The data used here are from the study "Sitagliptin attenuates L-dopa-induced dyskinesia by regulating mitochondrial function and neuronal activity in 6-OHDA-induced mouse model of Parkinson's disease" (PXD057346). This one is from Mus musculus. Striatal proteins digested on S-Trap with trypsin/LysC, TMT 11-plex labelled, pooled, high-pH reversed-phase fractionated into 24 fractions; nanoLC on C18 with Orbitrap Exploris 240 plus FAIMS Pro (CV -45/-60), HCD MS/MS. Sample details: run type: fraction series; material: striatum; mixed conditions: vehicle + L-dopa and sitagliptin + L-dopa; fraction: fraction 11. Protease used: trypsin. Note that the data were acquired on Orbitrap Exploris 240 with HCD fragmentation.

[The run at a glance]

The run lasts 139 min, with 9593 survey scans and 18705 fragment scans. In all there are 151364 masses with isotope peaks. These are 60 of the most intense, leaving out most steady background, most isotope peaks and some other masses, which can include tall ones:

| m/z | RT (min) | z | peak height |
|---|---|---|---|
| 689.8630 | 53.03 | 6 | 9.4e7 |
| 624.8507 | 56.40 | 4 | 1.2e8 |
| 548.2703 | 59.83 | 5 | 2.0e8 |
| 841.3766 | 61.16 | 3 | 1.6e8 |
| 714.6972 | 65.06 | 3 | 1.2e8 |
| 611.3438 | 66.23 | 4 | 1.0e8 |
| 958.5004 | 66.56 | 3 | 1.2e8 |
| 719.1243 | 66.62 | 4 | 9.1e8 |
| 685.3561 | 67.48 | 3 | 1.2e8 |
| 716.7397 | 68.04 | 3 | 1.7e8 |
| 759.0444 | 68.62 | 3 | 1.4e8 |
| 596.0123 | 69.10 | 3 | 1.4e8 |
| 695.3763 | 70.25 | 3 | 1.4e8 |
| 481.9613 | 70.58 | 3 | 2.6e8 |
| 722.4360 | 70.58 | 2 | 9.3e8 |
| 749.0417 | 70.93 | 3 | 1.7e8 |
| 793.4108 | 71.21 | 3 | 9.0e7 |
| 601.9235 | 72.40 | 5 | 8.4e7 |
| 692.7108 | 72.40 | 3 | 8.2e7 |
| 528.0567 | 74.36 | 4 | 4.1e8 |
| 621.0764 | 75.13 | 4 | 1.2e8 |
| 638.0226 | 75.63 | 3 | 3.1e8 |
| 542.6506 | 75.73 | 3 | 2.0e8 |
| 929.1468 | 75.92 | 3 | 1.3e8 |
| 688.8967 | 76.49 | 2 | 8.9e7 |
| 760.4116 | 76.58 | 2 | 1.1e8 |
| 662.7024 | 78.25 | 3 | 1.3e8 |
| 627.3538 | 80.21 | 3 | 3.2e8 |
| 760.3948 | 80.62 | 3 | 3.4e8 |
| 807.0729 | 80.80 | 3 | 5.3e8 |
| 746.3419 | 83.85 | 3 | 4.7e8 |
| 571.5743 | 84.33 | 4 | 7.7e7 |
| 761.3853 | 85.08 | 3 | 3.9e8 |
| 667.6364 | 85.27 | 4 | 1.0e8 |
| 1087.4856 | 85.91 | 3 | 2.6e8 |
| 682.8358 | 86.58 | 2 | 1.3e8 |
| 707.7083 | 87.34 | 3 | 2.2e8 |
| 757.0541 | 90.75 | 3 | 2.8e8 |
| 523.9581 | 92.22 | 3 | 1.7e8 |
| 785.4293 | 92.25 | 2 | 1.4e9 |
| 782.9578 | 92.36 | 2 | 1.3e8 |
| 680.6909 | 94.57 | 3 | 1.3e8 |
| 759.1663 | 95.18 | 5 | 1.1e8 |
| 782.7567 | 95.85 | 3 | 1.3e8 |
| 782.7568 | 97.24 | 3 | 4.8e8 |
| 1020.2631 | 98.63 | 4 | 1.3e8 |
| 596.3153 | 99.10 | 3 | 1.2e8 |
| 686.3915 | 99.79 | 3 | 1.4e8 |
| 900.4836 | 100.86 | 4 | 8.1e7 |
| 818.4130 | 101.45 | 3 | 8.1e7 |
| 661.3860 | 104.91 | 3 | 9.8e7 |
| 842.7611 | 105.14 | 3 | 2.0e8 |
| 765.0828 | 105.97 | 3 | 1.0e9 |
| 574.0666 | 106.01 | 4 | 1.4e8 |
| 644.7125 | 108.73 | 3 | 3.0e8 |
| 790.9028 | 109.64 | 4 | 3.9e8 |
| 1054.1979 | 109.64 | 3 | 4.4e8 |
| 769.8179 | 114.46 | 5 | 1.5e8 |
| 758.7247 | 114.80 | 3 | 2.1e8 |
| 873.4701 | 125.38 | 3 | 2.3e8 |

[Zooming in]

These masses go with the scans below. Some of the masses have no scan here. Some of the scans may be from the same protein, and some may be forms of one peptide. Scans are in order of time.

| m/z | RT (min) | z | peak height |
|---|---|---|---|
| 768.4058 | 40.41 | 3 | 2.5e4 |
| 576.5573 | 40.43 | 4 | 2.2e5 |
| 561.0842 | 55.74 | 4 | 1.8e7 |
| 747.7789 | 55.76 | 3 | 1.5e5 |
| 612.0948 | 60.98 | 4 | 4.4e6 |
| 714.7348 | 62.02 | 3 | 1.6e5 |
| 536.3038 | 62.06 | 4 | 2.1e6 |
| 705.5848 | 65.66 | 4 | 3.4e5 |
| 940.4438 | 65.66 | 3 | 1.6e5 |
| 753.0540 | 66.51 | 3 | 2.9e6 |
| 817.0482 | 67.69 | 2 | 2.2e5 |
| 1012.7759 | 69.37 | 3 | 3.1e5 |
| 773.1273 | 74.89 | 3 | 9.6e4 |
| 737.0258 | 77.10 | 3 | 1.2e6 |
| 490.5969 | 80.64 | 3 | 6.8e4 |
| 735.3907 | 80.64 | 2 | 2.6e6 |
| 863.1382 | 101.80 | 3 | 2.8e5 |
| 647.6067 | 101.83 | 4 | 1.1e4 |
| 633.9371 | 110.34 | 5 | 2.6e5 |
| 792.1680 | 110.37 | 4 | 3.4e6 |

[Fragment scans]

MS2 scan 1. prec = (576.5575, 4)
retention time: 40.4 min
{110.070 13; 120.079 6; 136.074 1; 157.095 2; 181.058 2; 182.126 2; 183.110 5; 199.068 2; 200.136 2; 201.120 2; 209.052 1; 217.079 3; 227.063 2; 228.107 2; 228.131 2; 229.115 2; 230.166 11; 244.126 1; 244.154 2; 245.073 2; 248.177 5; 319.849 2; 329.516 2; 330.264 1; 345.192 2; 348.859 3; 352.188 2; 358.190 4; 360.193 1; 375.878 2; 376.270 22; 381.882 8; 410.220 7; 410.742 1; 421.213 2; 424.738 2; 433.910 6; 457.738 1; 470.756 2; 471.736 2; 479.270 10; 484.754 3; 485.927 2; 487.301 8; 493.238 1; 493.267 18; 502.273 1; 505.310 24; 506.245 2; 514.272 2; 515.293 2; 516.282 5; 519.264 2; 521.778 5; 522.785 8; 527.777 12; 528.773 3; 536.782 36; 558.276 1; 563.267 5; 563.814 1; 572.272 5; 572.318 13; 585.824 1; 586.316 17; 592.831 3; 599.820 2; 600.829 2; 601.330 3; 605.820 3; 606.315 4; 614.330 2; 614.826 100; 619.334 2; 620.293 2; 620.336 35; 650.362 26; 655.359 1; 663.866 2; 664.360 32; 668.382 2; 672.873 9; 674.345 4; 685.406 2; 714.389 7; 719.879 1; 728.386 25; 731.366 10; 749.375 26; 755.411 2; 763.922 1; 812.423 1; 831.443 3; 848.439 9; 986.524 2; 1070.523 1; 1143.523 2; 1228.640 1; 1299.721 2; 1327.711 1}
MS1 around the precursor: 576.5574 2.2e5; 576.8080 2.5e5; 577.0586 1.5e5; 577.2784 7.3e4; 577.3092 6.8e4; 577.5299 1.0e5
Fragment ions: 376.27 y1, 505.31 y2, 620.34 y3, 749.38 y4, 848.44 y5, 685.41 b4, 424.74 b5(2+), 493.27 b6(2+), 536.78 b7(2+), 358.19 b7(3+), 586.32 b8(2+), 1228.64 b9, 614.83 b9(2+), 410.22 b9(3+), 1327.71 b10, 664.36 b10(2+), 728.39 b11(2+), 485.93 b11(3+), 487.30 y2-H2O, 244.15 y2-H2O(2+), 731.37 y4-H2O, 668.38 b4-NH3, 831.44 b5-NH3, 484.75 b6-NH3(2+), 527.78 b7-H2O(2+), 605.82 b9-H2O(2+), 606.32 b9-NH3(2+), 655.36 b10-H2O(2+), 719.88 b11-NH3(2+), 1299.72 a10, 157.10 int(VG), 200.14 int(VQ-CO), 201.12 int(VE-CO), 217.08 int(ED-CO), 227.06 int(ED-H2O), 228.13 int(VQ), 229.12 int(VE), 244.13 int(SVG), 245.07 int(ED), 110.07 immonium H, 136.07 immonium Y, 230.17 tag ion
Best match: [+229.1629]-GLREYHSVGVQVEDEK[+229.1629] (high, 99%)

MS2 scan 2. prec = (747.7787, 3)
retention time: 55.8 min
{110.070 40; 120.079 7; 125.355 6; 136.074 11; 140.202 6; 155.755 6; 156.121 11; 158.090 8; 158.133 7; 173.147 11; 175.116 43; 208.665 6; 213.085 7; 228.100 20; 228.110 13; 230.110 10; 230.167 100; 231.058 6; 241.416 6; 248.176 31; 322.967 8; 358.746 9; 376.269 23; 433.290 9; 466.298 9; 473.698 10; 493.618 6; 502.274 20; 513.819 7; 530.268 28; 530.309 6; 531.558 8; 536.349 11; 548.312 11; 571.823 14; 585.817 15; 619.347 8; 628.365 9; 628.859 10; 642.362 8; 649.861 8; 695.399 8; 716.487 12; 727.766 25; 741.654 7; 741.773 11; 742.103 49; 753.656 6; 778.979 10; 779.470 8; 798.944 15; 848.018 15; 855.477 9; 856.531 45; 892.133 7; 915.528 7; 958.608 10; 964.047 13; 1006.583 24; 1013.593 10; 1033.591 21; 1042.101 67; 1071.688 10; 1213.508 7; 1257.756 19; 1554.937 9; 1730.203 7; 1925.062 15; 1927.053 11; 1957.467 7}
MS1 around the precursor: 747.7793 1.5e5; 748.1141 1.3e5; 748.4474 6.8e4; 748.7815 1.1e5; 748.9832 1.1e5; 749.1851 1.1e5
Fragment ions: 175.12 y1, 716.49 y4, 358.75 y4(2+), 958.61 y6, 1071.69 y7, 536.35 y7(2+), 1257.76 y9, 856.53 y11(2+), 530.27 b4, 585.82 b8(2+), 642.36 b9(2+), 798.94 b12(2+), 855.48 b13(2+), 158.09 y1-NH3, 848.02 y11-NH3(2+), 502.27 a4, 741.77 precursor-H2O(3+), 742.10 precursor-NH3(3+), 230.17 tag ion
Best match: [+229.1629]-GGGEPK[+229.1629]GELLEAIK[+229.1629]R (high, 99%)

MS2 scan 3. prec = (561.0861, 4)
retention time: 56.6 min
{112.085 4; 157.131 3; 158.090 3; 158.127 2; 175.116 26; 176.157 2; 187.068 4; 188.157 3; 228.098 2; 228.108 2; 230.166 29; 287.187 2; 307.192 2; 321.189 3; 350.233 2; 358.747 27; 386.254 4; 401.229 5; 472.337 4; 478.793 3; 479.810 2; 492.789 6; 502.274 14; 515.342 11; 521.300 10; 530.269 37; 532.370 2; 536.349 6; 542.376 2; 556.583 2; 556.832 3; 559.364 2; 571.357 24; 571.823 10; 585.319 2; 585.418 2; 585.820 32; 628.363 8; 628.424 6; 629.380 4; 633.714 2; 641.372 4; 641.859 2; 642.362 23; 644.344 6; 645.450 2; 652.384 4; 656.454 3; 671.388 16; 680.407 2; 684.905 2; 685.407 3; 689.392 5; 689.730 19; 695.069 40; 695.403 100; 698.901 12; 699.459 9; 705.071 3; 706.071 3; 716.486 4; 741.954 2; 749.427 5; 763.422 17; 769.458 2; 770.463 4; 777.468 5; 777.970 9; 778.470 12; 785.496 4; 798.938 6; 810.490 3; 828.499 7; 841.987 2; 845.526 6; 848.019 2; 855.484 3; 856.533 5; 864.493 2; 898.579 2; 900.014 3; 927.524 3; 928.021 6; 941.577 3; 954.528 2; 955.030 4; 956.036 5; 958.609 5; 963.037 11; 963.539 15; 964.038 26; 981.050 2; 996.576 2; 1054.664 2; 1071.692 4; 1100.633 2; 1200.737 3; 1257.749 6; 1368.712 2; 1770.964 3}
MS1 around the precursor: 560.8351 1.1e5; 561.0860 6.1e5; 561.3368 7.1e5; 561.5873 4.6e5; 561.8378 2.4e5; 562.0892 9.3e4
Same neutral mass as scan 2, at another charge. The peaks in common include that scan's y1, y4, y4(2+), y6, y7, y7(2+), y9 and y11(2+).
Fragment ions: 175.12 y1, 532.37 y2, 645.45 y3, 716.49 y4, 358.75 y4(2+), 845.53 y5, 958.61 y6, 479.81 y6(2+), 1071.69 y7, 536.35 y7(2+), 1200.74 y8, 1257.75 y9, 629.38 y9(2+), 856.53 y11(2+), 571.36 y11(3+), 652.38 y14(3+), 287.19 b1, 401.23 b3, 530.27 b4, 492.79 b6(2+), 521.30 b7(2+), 585.82 b8(2+), 642.36 b9(2+), 698.90 b10(2+), 763.42 b11(2+), 798.94 b12(2+), 855.48 b13(2+), 158.09 y1-NH3, 515.34 y2-NH3, 628.42 y3-NH3, 699.46 y4-NH3, 350.23 y4-NH3(2+), 828.50 y5-NH3, 941.58 y6-NH3, 1054.66 y7-NH3, 848.02 y11-NH3(2+), 502.27 a4, 556.58 precursor-H2O(4+), 556.83 precursor-NH3(4+), 187.07 int(GE), 542.38 int(AIK[+229.1629]), 641.37 int(GEPK[+229.1629]), 112.09 immonium R-NH3, 230.17 tag ion
Best match: [+229.1629]-GGGEPK[+229.1629]GELLEAIK[+229.1629]R (high, 99%)

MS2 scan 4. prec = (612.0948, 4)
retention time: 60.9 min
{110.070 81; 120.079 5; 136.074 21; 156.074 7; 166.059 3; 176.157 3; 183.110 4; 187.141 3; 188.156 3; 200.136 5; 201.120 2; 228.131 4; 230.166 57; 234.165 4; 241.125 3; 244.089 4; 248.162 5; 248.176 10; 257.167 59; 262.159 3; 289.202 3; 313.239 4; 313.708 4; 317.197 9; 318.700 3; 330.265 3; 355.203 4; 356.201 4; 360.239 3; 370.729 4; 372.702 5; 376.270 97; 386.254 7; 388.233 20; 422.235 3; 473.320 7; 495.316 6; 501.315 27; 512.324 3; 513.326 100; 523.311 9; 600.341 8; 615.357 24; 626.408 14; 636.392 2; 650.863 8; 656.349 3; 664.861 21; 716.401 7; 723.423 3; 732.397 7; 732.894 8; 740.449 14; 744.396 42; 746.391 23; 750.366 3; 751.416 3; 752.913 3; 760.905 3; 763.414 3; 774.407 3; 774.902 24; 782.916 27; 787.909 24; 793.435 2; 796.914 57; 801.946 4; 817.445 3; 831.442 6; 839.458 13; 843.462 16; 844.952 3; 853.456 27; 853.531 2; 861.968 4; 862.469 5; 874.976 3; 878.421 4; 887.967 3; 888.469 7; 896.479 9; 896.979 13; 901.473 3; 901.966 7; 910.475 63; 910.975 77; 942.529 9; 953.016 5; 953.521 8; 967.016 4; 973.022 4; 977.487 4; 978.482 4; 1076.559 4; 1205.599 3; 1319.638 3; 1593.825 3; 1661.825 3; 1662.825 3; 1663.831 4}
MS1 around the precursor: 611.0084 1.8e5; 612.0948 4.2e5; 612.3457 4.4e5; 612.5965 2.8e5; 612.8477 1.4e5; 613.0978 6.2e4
Fragment ions: 376.27 y1, 513.33 y2, 257.17 y2(2+), 626.41 y3, 313.71 y3(2+), 740.45 y4, 370.73 y4(2+), 853.53 y5, 801.95 y11(2+), 973.02 y14(2+), 317.20 b1, 388.23 b2, 501.32 b3, 615.36 b4, 744.40 b5, 843.46 b6, 942.53 b7, 600.34 b9(2+), 664.86 b10(2+), 746.39 b11(2+), 796.91 b12(2+), 853.46 b13(2+), 910.48 b14(2+), 967.02 b15(2+), 495.32 y2-H2O, 723.42 y4-NH3, 793.44 y11-NH3(2+), 656.35 b10-NH3(2+), 787.91 b12-H2O(2+), 901.47 b14-H2O(2+), 901.97 b14-NH3(2+), 289.20 a1, 360.24 a2, 473.32 a3, 716.40 a5, 183.11 int(VT-H2O), 200.14 int(IN-CO), 201.12 int(VT), 228.13 int(IN), 244.09 int(NE), 110.07 immonium H, 136.07 immonium Y, 230.17 tag ion, 910.98 b14(2+)+i
Best match: [+229.1629]-SAINEVVTREYTINIHK[+229.1629] (high, 99%)

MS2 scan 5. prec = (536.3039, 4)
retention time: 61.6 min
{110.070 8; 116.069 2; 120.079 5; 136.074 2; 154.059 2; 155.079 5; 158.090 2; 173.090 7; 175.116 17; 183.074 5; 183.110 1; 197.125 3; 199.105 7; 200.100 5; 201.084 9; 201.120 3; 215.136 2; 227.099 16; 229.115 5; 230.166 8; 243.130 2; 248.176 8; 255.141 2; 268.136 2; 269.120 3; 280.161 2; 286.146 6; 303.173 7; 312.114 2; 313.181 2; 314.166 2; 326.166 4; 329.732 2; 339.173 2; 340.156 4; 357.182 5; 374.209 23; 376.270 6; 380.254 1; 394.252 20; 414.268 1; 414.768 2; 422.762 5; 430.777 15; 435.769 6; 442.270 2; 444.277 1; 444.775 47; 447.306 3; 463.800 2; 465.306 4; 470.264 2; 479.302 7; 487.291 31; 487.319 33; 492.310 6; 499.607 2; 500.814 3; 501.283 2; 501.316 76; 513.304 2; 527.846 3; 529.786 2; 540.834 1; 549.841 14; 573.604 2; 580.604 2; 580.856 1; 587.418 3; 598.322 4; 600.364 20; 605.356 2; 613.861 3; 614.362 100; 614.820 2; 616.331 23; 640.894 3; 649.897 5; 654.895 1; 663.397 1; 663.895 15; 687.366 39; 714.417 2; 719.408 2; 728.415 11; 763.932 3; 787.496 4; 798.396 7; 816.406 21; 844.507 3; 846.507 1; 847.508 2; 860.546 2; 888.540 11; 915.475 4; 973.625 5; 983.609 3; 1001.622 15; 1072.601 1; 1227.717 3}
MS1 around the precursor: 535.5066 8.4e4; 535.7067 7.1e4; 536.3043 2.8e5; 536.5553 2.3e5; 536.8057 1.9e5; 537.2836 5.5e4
Fragment ions: 175.12 y1, 303.17 y2, 374.21 y3, 487.29 y4, 616.33 y5, 687.37 y6, 816.41 y7, 915.48 y8, 587.42 b1, 329.73 b2(2+), 787.50 b3, 394.25 b3(2+), 888.54 b4, 444.78 b4(2+), 1001.62 b5, 501.32 b5(2+), 549.84 b6(2+), 1227.72 b7, 614.36 b7(2+), 663.90 b8(2+), 728.42 b9(2+), 763.93 b10(2+), 158.09 y1-NH3, 286.15 y2-NH3, 357.18 y3-NH3, 470.26 y4-NH3, 598.32 y5-H2O, 798.40 y7-H2O, 435.77 b4-H2O(2+), 983.61 b5-H2O, 492.31 b5-H2O(2+), 540.83 b6-H2O(2+), 605.36 b7-H2O(2+), 654.90 b8-H2O(2+), 719.41 b9-H2O(2+), 860.55 a4, 973.63 a5, 173.09 int(AE-CO), 183.07 int(AE-H2O), 197.13 int(TL-H2O), 199.11 int(PE-CO), 200.10 int(AQ), 201.08 int(AE), 201.12 int(EV-CO), 215.14 int(TL), 227.10 int(PE), 229.12 int(EV), 243.13 int(EL), 313.18 int(LAQ), 314.17 int(AEL), 326.17 int(PEV), 230.17 tag ion
Best match: [+229.1629]-K[+229.1629]AETLPEVEAELAQR (high, 99%)

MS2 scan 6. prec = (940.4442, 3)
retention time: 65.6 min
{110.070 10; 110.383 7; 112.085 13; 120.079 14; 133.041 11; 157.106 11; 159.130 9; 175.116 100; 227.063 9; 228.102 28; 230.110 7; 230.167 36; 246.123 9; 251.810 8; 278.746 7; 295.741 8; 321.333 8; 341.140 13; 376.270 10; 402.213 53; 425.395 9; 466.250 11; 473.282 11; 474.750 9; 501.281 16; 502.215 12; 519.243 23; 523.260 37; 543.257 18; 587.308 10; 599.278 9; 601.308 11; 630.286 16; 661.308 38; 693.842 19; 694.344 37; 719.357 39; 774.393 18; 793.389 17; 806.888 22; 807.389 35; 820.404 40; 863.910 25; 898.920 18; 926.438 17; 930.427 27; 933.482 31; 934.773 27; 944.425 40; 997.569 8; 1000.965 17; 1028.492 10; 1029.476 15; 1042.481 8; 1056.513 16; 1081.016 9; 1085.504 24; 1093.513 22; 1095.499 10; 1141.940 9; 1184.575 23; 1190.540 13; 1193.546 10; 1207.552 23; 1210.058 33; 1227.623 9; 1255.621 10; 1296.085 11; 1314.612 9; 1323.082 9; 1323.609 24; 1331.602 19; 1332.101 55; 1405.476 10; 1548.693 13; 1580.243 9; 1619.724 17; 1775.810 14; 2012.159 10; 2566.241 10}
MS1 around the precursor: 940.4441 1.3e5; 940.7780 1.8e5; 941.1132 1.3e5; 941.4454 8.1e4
Fragment ions: 175.12 y1, 519.24 y4, 719.36 y6, 820.40 y7, 933.48 y8, 1093.51 y9, 1207.55 y10, 402.21 b2, 501.28 b3, 661.31 b4, 774.39 b5, 523.26 b7(2+), 601.31 b9(2+), 693.84 b12(2+), 806.89 b14(2+), 863.91 b15(2+), 157.11 y1-H2O, 502.22 y4-NH3, 1028.49 b7-NH3, 1085.50 b8-NH3, 543.26 b8-NH3(2+), 1184.58 b9-NH3, 1255.62 b10-NH3, 1042.48 b18-NH3(2+), 473.28 a3, 934.77 precursor-NH3(3+), 230.11 int(TQ), 341.14 int(PEN), 112.09 immonium R-NH3, 133.04 immonium C(cam), 230.17 tag ion, 807.39 b14(2+)+i
Best match: [+229.1629]-GDVC[+57.0215]LRDGVAGGPENC[+57.0215]LTSLTQDR (high, 99%)

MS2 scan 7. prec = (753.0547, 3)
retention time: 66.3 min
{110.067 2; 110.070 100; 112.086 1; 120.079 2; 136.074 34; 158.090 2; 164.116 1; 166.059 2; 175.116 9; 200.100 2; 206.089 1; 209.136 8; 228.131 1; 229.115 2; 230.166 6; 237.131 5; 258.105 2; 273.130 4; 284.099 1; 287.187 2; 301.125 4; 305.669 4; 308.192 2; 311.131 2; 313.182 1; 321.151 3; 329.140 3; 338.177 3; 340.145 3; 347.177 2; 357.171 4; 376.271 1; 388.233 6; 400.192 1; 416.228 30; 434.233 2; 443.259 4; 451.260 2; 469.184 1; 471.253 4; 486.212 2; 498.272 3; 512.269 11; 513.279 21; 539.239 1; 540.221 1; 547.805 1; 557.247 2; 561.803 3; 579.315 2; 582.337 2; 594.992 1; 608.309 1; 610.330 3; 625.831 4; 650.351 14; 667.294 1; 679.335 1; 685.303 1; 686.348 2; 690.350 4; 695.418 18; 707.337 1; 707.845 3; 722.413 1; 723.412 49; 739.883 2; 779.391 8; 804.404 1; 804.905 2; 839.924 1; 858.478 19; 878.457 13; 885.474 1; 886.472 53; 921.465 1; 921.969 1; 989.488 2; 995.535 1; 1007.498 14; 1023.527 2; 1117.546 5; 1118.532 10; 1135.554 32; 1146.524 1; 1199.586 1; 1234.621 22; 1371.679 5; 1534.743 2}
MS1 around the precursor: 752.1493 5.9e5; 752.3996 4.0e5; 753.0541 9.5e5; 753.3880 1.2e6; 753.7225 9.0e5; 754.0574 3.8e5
Fragment ions: 175.12 y1, 338.18 y2, 451.26 y3, 579.32 y4, 650.35 y5, 779.39 y6, 878.46 y7, 1007.50 y8, 1135.55 y9, 1234.62 y10, 1371.68 y11, 686.35 y11(2+), 1534.74 y12, 921.47 y15(2+), 287.19 b1, 416.23 b2, 513.28 b3, 610.33 b4, 723.41 b5, 886.47 b6, 1023.53 b7, 512.27 b7(2+), 561.80 b8(2+), 625.83 b9(2+), 690.35 b10(2+), 739.88 b11(2+), 804.40 b12(2+), 839.92 b13(2+), 158.09 y1-NH3, 321.15 y2-NH3, 434.23 y3-NH3, 989.49 y8-H2O, 1117.55 y9-H2O, 1118.53 y9-NH3, 388.23 a2, 582.34 a4, 695.42 a5, 858.48 a6, 995.54 a7, 200.10 int(AQ), 209.14 int(HV-CO), 228.13 int(VQ), 229.12 int(EV), 237.13 int(HV), 258.11 int(QE), 273.13 int(YH-CO), 301.13 int(YH), 308.19 int(PPL), 311.13 int(EAQ-H2O), 313.18 int(AQI), 329.14 int(EAQ), 357.17 int(VQE), 400.19 int(YHV), 471.25 int(PPLY), 486.21 int(QEVE), 608.31 int(PPLYH), 110.07 immonium H, 112.09 immonium R-NH3, 136.07 immonium Y, 230.17 tag ion, 804.91 b12(2+)+i, 921.97 y15(2+)+i
Best match: [+229.1629]-GEPPLYHVQEVEAQIYR (high, 99%)

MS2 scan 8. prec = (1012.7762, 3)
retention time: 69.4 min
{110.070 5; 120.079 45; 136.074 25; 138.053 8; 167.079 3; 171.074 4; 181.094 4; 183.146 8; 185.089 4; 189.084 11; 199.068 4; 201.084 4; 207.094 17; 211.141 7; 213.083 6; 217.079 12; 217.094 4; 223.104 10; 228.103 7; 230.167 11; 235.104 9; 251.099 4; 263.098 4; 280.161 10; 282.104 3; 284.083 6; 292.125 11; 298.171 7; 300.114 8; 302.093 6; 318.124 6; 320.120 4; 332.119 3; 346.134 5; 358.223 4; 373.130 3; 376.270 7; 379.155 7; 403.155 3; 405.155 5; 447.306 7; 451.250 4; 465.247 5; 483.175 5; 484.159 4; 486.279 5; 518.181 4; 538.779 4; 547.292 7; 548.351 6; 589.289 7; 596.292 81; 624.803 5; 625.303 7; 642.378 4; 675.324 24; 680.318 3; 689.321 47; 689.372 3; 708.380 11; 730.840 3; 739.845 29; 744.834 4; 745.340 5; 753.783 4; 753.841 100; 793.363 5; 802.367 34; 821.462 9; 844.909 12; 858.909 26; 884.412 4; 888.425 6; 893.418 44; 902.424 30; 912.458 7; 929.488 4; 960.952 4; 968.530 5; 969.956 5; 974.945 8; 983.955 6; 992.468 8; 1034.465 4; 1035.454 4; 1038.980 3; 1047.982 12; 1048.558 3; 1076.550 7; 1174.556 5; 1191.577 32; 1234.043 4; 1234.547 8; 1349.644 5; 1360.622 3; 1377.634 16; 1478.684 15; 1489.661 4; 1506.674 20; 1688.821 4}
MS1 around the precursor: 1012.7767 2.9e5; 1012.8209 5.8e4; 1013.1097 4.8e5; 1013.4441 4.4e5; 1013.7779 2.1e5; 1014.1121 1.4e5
Fragment ions: 207.09 y2, 358.22 b1, 486.28 b2, 642.38 b3, 929.49 b6, 465.25 b6(2+), 1076.55 b7, 538.78 b7(2+), 1191.58 b8, 596.29 b8(2+), 624.80 b9(2+), 1377.63 b10, 689.32 b10(2+), 1506.67 b11, 753.84 b11(2+), 802.37 b12(2+), 858.91 b13(2+), 902.42 b14(2+), 983.96 b15(2+), 1047.98 b16(2+), 1234.04 b20(2+), 189.08 y2-H2O, 318.12 y3-H2O, 405.16 y4-H2O, 912.46 b6-NH3, 1174.56 b8-NH3, 1360.62 b10-NH3, 680.32 b10-H2O(2+), 1489.66 b11-NH3, 744.83 b11-H2O(2+), 793.36 b12-H2O(2+), 893.42 b14-H2O(2+), 974.95 b15-H2O(2+), 1038.98 b16-H2O(2+), 1048.56 a7, 1349.64 a10, 1478.68 a11, 183.15 int(PL-CO), 199.07 int(ES-H2O), 201.08 int(AE), 211.14 int(PL), 217.08 int(ES), 217.09 int(FS-H2O), 223.10 int(SY-CO), 235.10 int(FS), 251.10 int(SY), 263.10 int(FD), 280.16 int(PLS-H2O), 284.08 int(DGE-H2O), 292.13 int(YQ), 298.17 int(PLS), 302.09 int(DGE), 320.12 int(FDG), 373.13 int(AEGD), 379.16 int(SYQ), 589.29 int(PLSYQ), 120.08 immonium F, 136.07 immonium Y, 230.17 tag ion, 625.30 b9(2+)+i, 745.34 b11-H2O(2+)+i, 1234.55 b20(2+)+i
Best match: [+229.1629]-QQRESAFDGEEPLSYQAEGDFSETS (high, 99%)

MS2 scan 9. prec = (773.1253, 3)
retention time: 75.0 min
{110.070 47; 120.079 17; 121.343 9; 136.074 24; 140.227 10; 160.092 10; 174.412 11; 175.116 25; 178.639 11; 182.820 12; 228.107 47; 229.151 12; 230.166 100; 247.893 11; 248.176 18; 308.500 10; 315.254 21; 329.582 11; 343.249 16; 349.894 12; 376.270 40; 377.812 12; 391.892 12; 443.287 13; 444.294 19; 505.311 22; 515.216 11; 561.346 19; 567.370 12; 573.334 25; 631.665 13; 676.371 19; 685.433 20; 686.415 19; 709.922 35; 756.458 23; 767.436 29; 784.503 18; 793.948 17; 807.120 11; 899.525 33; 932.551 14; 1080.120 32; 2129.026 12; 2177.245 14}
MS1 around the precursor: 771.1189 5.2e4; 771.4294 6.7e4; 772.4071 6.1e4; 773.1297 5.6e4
Fragment ions: 376.27 y1, 505.31 y2, 932.55 y6, 709.92 y8(2+), 767.44 y9(2+), 343.25 b1, 444.29 b2, 685.43 b4, 784.50 b5, 899.53 b6, 793.95 b10(2+), 315.25 a1, 230.17 tag ion
Best match: [+229.1629]-LTQLVN[+0.9840]K[+229.1629]ESNLIEK[+229.1629] (high, 98%)

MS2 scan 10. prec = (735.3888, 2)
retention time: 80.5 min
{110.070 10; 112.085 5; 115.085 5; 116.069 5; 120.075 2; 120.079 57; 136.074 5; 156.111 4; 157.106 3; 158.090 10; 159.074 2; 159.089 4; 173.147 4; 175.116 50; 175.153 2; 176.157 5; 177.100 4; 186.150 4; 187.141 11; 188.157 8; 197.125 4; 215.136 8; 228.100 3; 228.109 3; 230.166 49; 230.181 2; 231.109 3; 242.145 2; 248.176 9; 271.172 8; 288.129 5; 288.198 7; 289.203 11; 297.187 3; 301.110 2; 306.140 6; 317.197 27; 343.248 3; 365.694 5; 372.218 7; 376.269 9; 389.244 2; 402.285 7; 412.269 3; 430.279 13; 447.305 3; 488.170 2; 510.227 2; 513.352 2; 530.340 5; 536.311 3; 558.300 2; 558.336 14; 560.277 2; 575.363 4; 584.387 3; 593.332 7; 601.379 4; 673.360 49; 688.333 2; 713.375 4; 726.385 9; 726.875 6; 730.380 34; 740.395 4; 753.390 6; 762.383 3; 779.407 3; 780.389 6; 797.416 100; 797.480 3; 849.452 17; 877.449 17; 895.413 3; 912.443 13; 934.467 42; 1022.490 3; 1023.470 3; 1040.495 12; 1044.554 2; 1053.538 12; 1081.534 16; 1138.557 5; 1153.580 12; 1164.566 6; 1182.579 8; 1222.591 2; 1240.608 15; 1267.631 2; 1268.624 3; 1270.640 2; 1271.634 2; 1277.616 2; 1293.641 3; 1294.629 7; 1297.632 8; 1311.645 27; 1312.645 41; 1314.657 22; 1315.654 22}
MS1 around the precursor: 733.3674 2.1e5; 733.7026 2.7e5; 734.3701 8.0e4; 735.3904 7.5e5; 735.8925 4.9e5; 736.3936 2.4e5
Fragment ions: 175.12 y1, 288.20 y2, 389.24 y3, 536.31 y4, 593.33 y5, 740.40 y6, 797.42 y7, 912.44 y8, 1040.50 y9, 1153.58 y10, 317.20 b1, 430.28 b2, 558.34 b3, 673.36 b4, 730.38 b5, 877.45 b6, 934.47 b7, 1081.53 b8, 1182.58 b9, 157.11 y1-H2O, 158.09 y1-NH3, 271.17 y2-NH3, 372.22 y3-NH3, 779.41 y7-H2O, 780.39 y7-NH3, 895.41 y8-NH3, 1022.49 y9-H2O, 1023.47 y9-NH3, 412.27 b2-H2O, 1164.57 b9-H2O, 289.20 a1, 402.29 a2, 530.34 a3, 849.45 a6, 1053.54 a8, 726.39 precursor-H2O(2+), 726.88 precursor-NH3(2+), 187.14 int(TL-CO), 197.13 int(TL-H2O), 215.14 int(TL), 242.15 int(LQ), 288.13 int(GFT-H2O), 301.11 int(QDG), 306.14 int(GFT), 112.09 immonium R-NH3, 120.08 immonium F, 230.17 tag ion
Best match: [+229.1629]-SLQDGFGFTLR (high, 99%)

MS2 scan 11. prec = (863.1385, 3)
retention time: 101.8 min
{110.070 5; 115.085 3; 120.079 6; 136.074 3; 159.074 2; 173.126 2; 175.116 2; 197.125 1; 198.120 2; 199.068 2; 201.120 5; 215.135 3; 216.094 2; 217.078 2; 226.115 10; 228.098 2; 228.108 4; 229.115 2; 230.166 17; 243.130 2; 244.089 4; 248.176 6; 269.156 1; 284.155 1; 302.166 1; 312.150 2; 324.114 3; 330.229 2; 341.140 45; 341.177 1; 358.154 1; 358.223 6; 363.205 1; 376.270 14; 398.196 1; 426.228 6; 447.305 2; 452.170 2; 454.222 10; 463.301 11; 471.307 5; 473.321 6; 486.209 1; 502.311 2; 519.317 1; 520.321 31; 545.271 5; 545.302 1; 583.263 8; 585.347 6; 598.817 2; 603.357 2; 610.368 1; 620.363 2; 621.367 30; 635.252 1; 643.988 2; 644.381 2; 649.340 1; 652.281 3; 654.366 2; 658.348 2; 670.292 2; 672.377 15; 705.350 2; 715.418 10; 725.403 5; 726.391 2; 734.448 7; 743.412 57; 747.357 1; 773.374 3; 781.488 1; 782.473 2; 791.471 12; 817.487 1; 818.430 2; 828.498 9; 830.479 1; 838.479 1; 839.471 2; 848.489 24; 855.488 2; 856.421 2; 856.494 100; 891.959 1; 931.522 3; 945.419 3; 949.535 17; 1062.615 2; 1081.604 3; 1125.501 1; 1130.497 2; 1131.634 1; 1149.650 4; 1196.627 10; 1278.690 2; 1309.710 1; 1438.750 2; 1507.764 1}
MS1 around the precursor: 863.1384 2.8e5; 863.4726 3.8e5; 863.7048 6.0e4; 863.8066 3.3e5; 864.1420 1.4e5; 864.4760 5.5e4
Fragment ions: 376.27 y1, 463.30 y2, 520.32 y3, 621.37 y4, 734.45 y5, 791.47 y6, 848.49 y7, 949.54 y8, 1062.62 y9, 1149.65 y10, 1278.69 y11, 358.22 b1, 471.31 b2, 585.35 b3, 672.38 b4, 743.41 b5, 856.49 b6, 1081.60 b8, 1196.63 b9, 1309.71 b10, 1438.75 b11, 502.31 y3-H2O, 603.36 y4-H2O, 830.48 y7-H2O, 931.52 y8-H2O, 1131.63 y10-H2O, 654.37 b4-H2O, 725.40 b5-H2O, 726.39 b5-NH3, 838.48 b6-H2O, 839.47 b6-NH3, 1507.76 b12-H2O, 330.23 a1, 644.38 a4, 715.42 a5, 828.50 a6, 159.07 int(SA), 173.13 int(SL-CO), 197.13 int(LT-H2O), 198.12 int(PQ-CO), 199.07 int(ES-H2O), 201.12 int(SL), 215.14 int(LT), 216.09 int(TGG), 217.08 int(ES), 226.12 int(PQ), 229.12 int(DI), 243.13 int(IE), 244.09 int(QD), 284.16 int(SLT-H2O), 302.17 int(SLT), 341.14 int(PQD), 358.15 int(DIE), 454.22 int(LPQD), 486.21 int(QDIE), 583.26 int(PQDIE), 670.29 int(PQDIES), 230.17 tag ion
Best match: [+229.1629]-QLNSALPQDIESLTGGLTGSK[+229.1629] (high, 99%)

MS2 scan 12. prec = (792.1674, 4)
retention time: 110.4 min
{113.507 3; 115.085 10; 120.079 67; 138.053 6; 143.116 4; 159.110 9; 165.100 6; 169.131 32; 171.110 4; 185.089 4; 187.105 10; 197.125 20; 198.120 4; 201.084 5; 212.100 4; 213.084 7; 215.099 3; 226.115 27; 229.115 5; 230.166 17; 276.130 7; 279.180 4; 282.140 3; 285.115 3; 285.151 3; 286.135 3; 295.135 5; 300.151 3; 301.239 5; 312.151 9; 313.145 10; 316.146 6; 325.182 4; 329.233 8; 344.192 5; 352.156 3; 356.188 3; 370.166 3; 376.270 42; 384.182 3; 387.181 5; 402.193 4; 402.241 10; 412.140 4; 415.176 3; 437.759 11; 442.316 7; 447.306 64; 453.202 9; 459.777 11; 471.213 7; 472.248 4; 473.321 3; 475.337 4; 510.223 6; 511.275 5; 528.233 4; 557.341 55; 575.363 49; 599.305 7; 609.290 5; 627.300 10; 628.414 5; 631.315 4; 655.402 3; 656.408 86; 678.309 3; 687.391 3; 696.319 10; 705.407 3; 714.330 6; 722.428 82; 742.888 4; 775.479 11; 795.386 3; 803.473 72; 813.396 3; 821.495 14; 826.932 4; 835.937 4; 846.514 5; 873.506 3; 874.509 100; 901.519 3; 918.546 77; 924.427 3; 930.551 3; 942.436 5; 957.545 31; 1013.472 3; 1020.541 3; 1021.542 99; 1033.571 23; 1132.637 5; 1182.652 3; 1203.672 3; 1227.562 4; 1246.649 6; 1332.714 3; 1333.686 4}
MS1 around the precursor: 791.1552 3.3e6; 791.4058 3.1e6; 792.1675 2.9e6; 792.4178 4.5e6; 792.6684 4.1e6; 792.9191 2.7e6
Fragment ions: 376.27 y1, 447.31 y2, 575.36 y3, 722.43 y4, 821.50 y5, 918.55 y6, 459.78 y6(2+), 1033.57 y7, 1132.64 y8, 1203.67 y9, 1332.71 y10, 329.23 b1, 442.32 b2, 557.34 b3, 656.41 b4, 803.47 b5, 874.51 b6, 1021.54 b7, 1246.65 b9, 1333.69 b10, 705.41 y4-NH3, 901.52 y6-NH3, 957.55 b7-CH4SO, 1182.65 b9-CH4SO, 301.24 a1, 628.41 a4, 775.48 a5, 846.51 a6, 143.12 int(AV-CO), 159.11 int(VS-CO), 169.13 int(PV-CO), 171.11 int(AV), 185.09 int(DP-CO), 187.11 int(VS), 197.13 int(PV), 198.12 int(PQ-CO), 201.08 int(EA), 213.08 int(DP), 215.10 int(DV), 226.12 int(PQ), 229.12 int(ID), 276.13 int(FQ), 282.14 int(VEA-H2O), 286.14 int(AVD), 295.14 int(PQS-H2O), 300.15 int(VEA), 312.15 int(VDP), 313.15 int(PQS), 316.15 int(SVE), 344.19 int(PVF), 370.17 int(PQSG), 387.18 int(SVEA), 415.18 int(EAVD), 471.21 int(PQSGT), 472.25 int(PVFQ), 528.23 int(PQSGTG), 120.08 immonium F, 230.17 tag ion
Best match: [+229.1629]-VIDVFAM[+15.9949]PQSGTGVSVEAVDPVFQAK[+229.1629] (high, 99%)

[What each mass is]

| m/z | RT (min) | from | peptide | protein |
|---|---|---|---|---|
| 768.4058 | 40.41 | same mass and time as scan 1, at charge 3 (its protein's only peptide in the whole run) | [+229.1629]-GLREYHSVGVQVEDEK[+229.1629] | Dlgap2 (rests on one peptide) |
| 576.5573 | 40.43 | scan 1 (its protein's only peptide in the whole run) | [+229.1629]-GLREYHSVGVQVEDEK[+229.1629] | Dlgap2 (rests on one peptide) |
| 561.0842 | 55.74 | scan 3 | [+229.1629]-GGGEPK[+229.1629]GELLEAIK[+229.1629]R | Sod2 |
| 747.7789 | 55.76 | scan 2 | [+229.1629]-GGGEPK[+229.1629]GELLEAIK[+229.1629]R | Sod2 |
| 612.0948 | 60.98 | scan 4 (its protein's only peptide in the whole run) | [+229.1629]-SAINEVVTREYTINIHK[+229.1629] | Rpl31 (rests on one peptide) |
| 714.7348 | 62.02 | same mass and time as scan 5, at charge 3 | [+229.1629]-K[+229.1629]AETLPEVEAELAQR | Ppfia2 |
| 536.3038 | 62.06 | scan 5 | [+229.1629]-K[+229.1629]AETLPEVEAELAQR | Ppfia2 |
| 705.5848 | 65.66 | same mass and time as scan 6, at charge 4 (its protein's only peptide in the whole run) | [+229.1629]-GDVC[+57.0215]LRDGVAGGPENC[+57.0215]LTSLTQDR | Adgrb1 (rests on one peptide) |
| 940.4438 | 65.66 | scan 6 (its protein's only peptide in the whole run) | [+229.1629]-GDVC[+57.0215]LRDGVAGGPENC[+57.0215]LTSLTQDR | Adgrb1 (rests on one peptide) |
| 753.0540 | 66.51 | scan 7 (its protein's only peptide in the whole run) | [+229.1629]-GEPPLYHVQEVEAQIYR | Mtx3 (rests on one peptide) |
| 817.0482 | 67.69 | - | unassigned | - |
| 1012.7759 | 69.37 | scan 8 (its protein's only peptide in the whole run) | [+229.1629]-QQRESAFDGEEPLSYQAEGDFSETS | Slc17a8 (rests on one peptide) |
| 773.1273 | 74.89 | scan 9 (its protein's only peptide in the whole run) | [+229.1629]-LTQLVN[+0.9840]K[+229.1629]ESNLIEK[+229.1629] | Mtx3 (rests on one peptide) |
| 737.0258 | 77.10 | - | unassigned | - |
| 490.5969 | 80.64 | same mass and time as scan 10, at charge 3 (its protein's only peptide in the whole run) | [+229.1629]-SLQDGFGFTLR | Arhgap23 (rests on one peptide) |
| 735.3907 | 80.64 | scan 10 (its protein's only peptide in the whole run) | [+229.1629]-SLQDGFGFTLR | Arhgap23 (rests on one peptide) |
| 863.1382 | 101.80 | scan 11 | [+229.1629]-QLNSALPQDIESLTGGLTGSK[+229.1629] | Ppfia2 |
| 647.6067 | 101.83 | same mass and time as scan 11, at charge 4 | [+229.1629]-QLNSALPQDIESLTGGLTGSK[+229.1629] | Ppfia2 |
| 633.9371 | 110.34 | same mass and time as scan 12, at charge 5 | [+229.1629]-VIDVFAM[+15.9949]PQSGTGVSVEAVDPVFQAK[+229.1629] | Psmd14 |
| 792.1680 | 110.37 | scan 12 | [+229.1629]-VIDVFAM[+15.9949]PQSGTGVSVEAVDPVFQAK[+229.1629] | Psmd14 |

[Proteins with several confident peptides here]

- Scans 5 and 11: 2 peptides of Liprin-alpha-2 (Ppfia2, Q8BSS9). These scans cover residues 76-96 and 402-416 of its 1257 residues.
- Scans 7 and 9: 2 peptides of Metaxin (Mtx3, D3YTP3). These scans cover residues 155-171 and 263-276 of its 312 residues.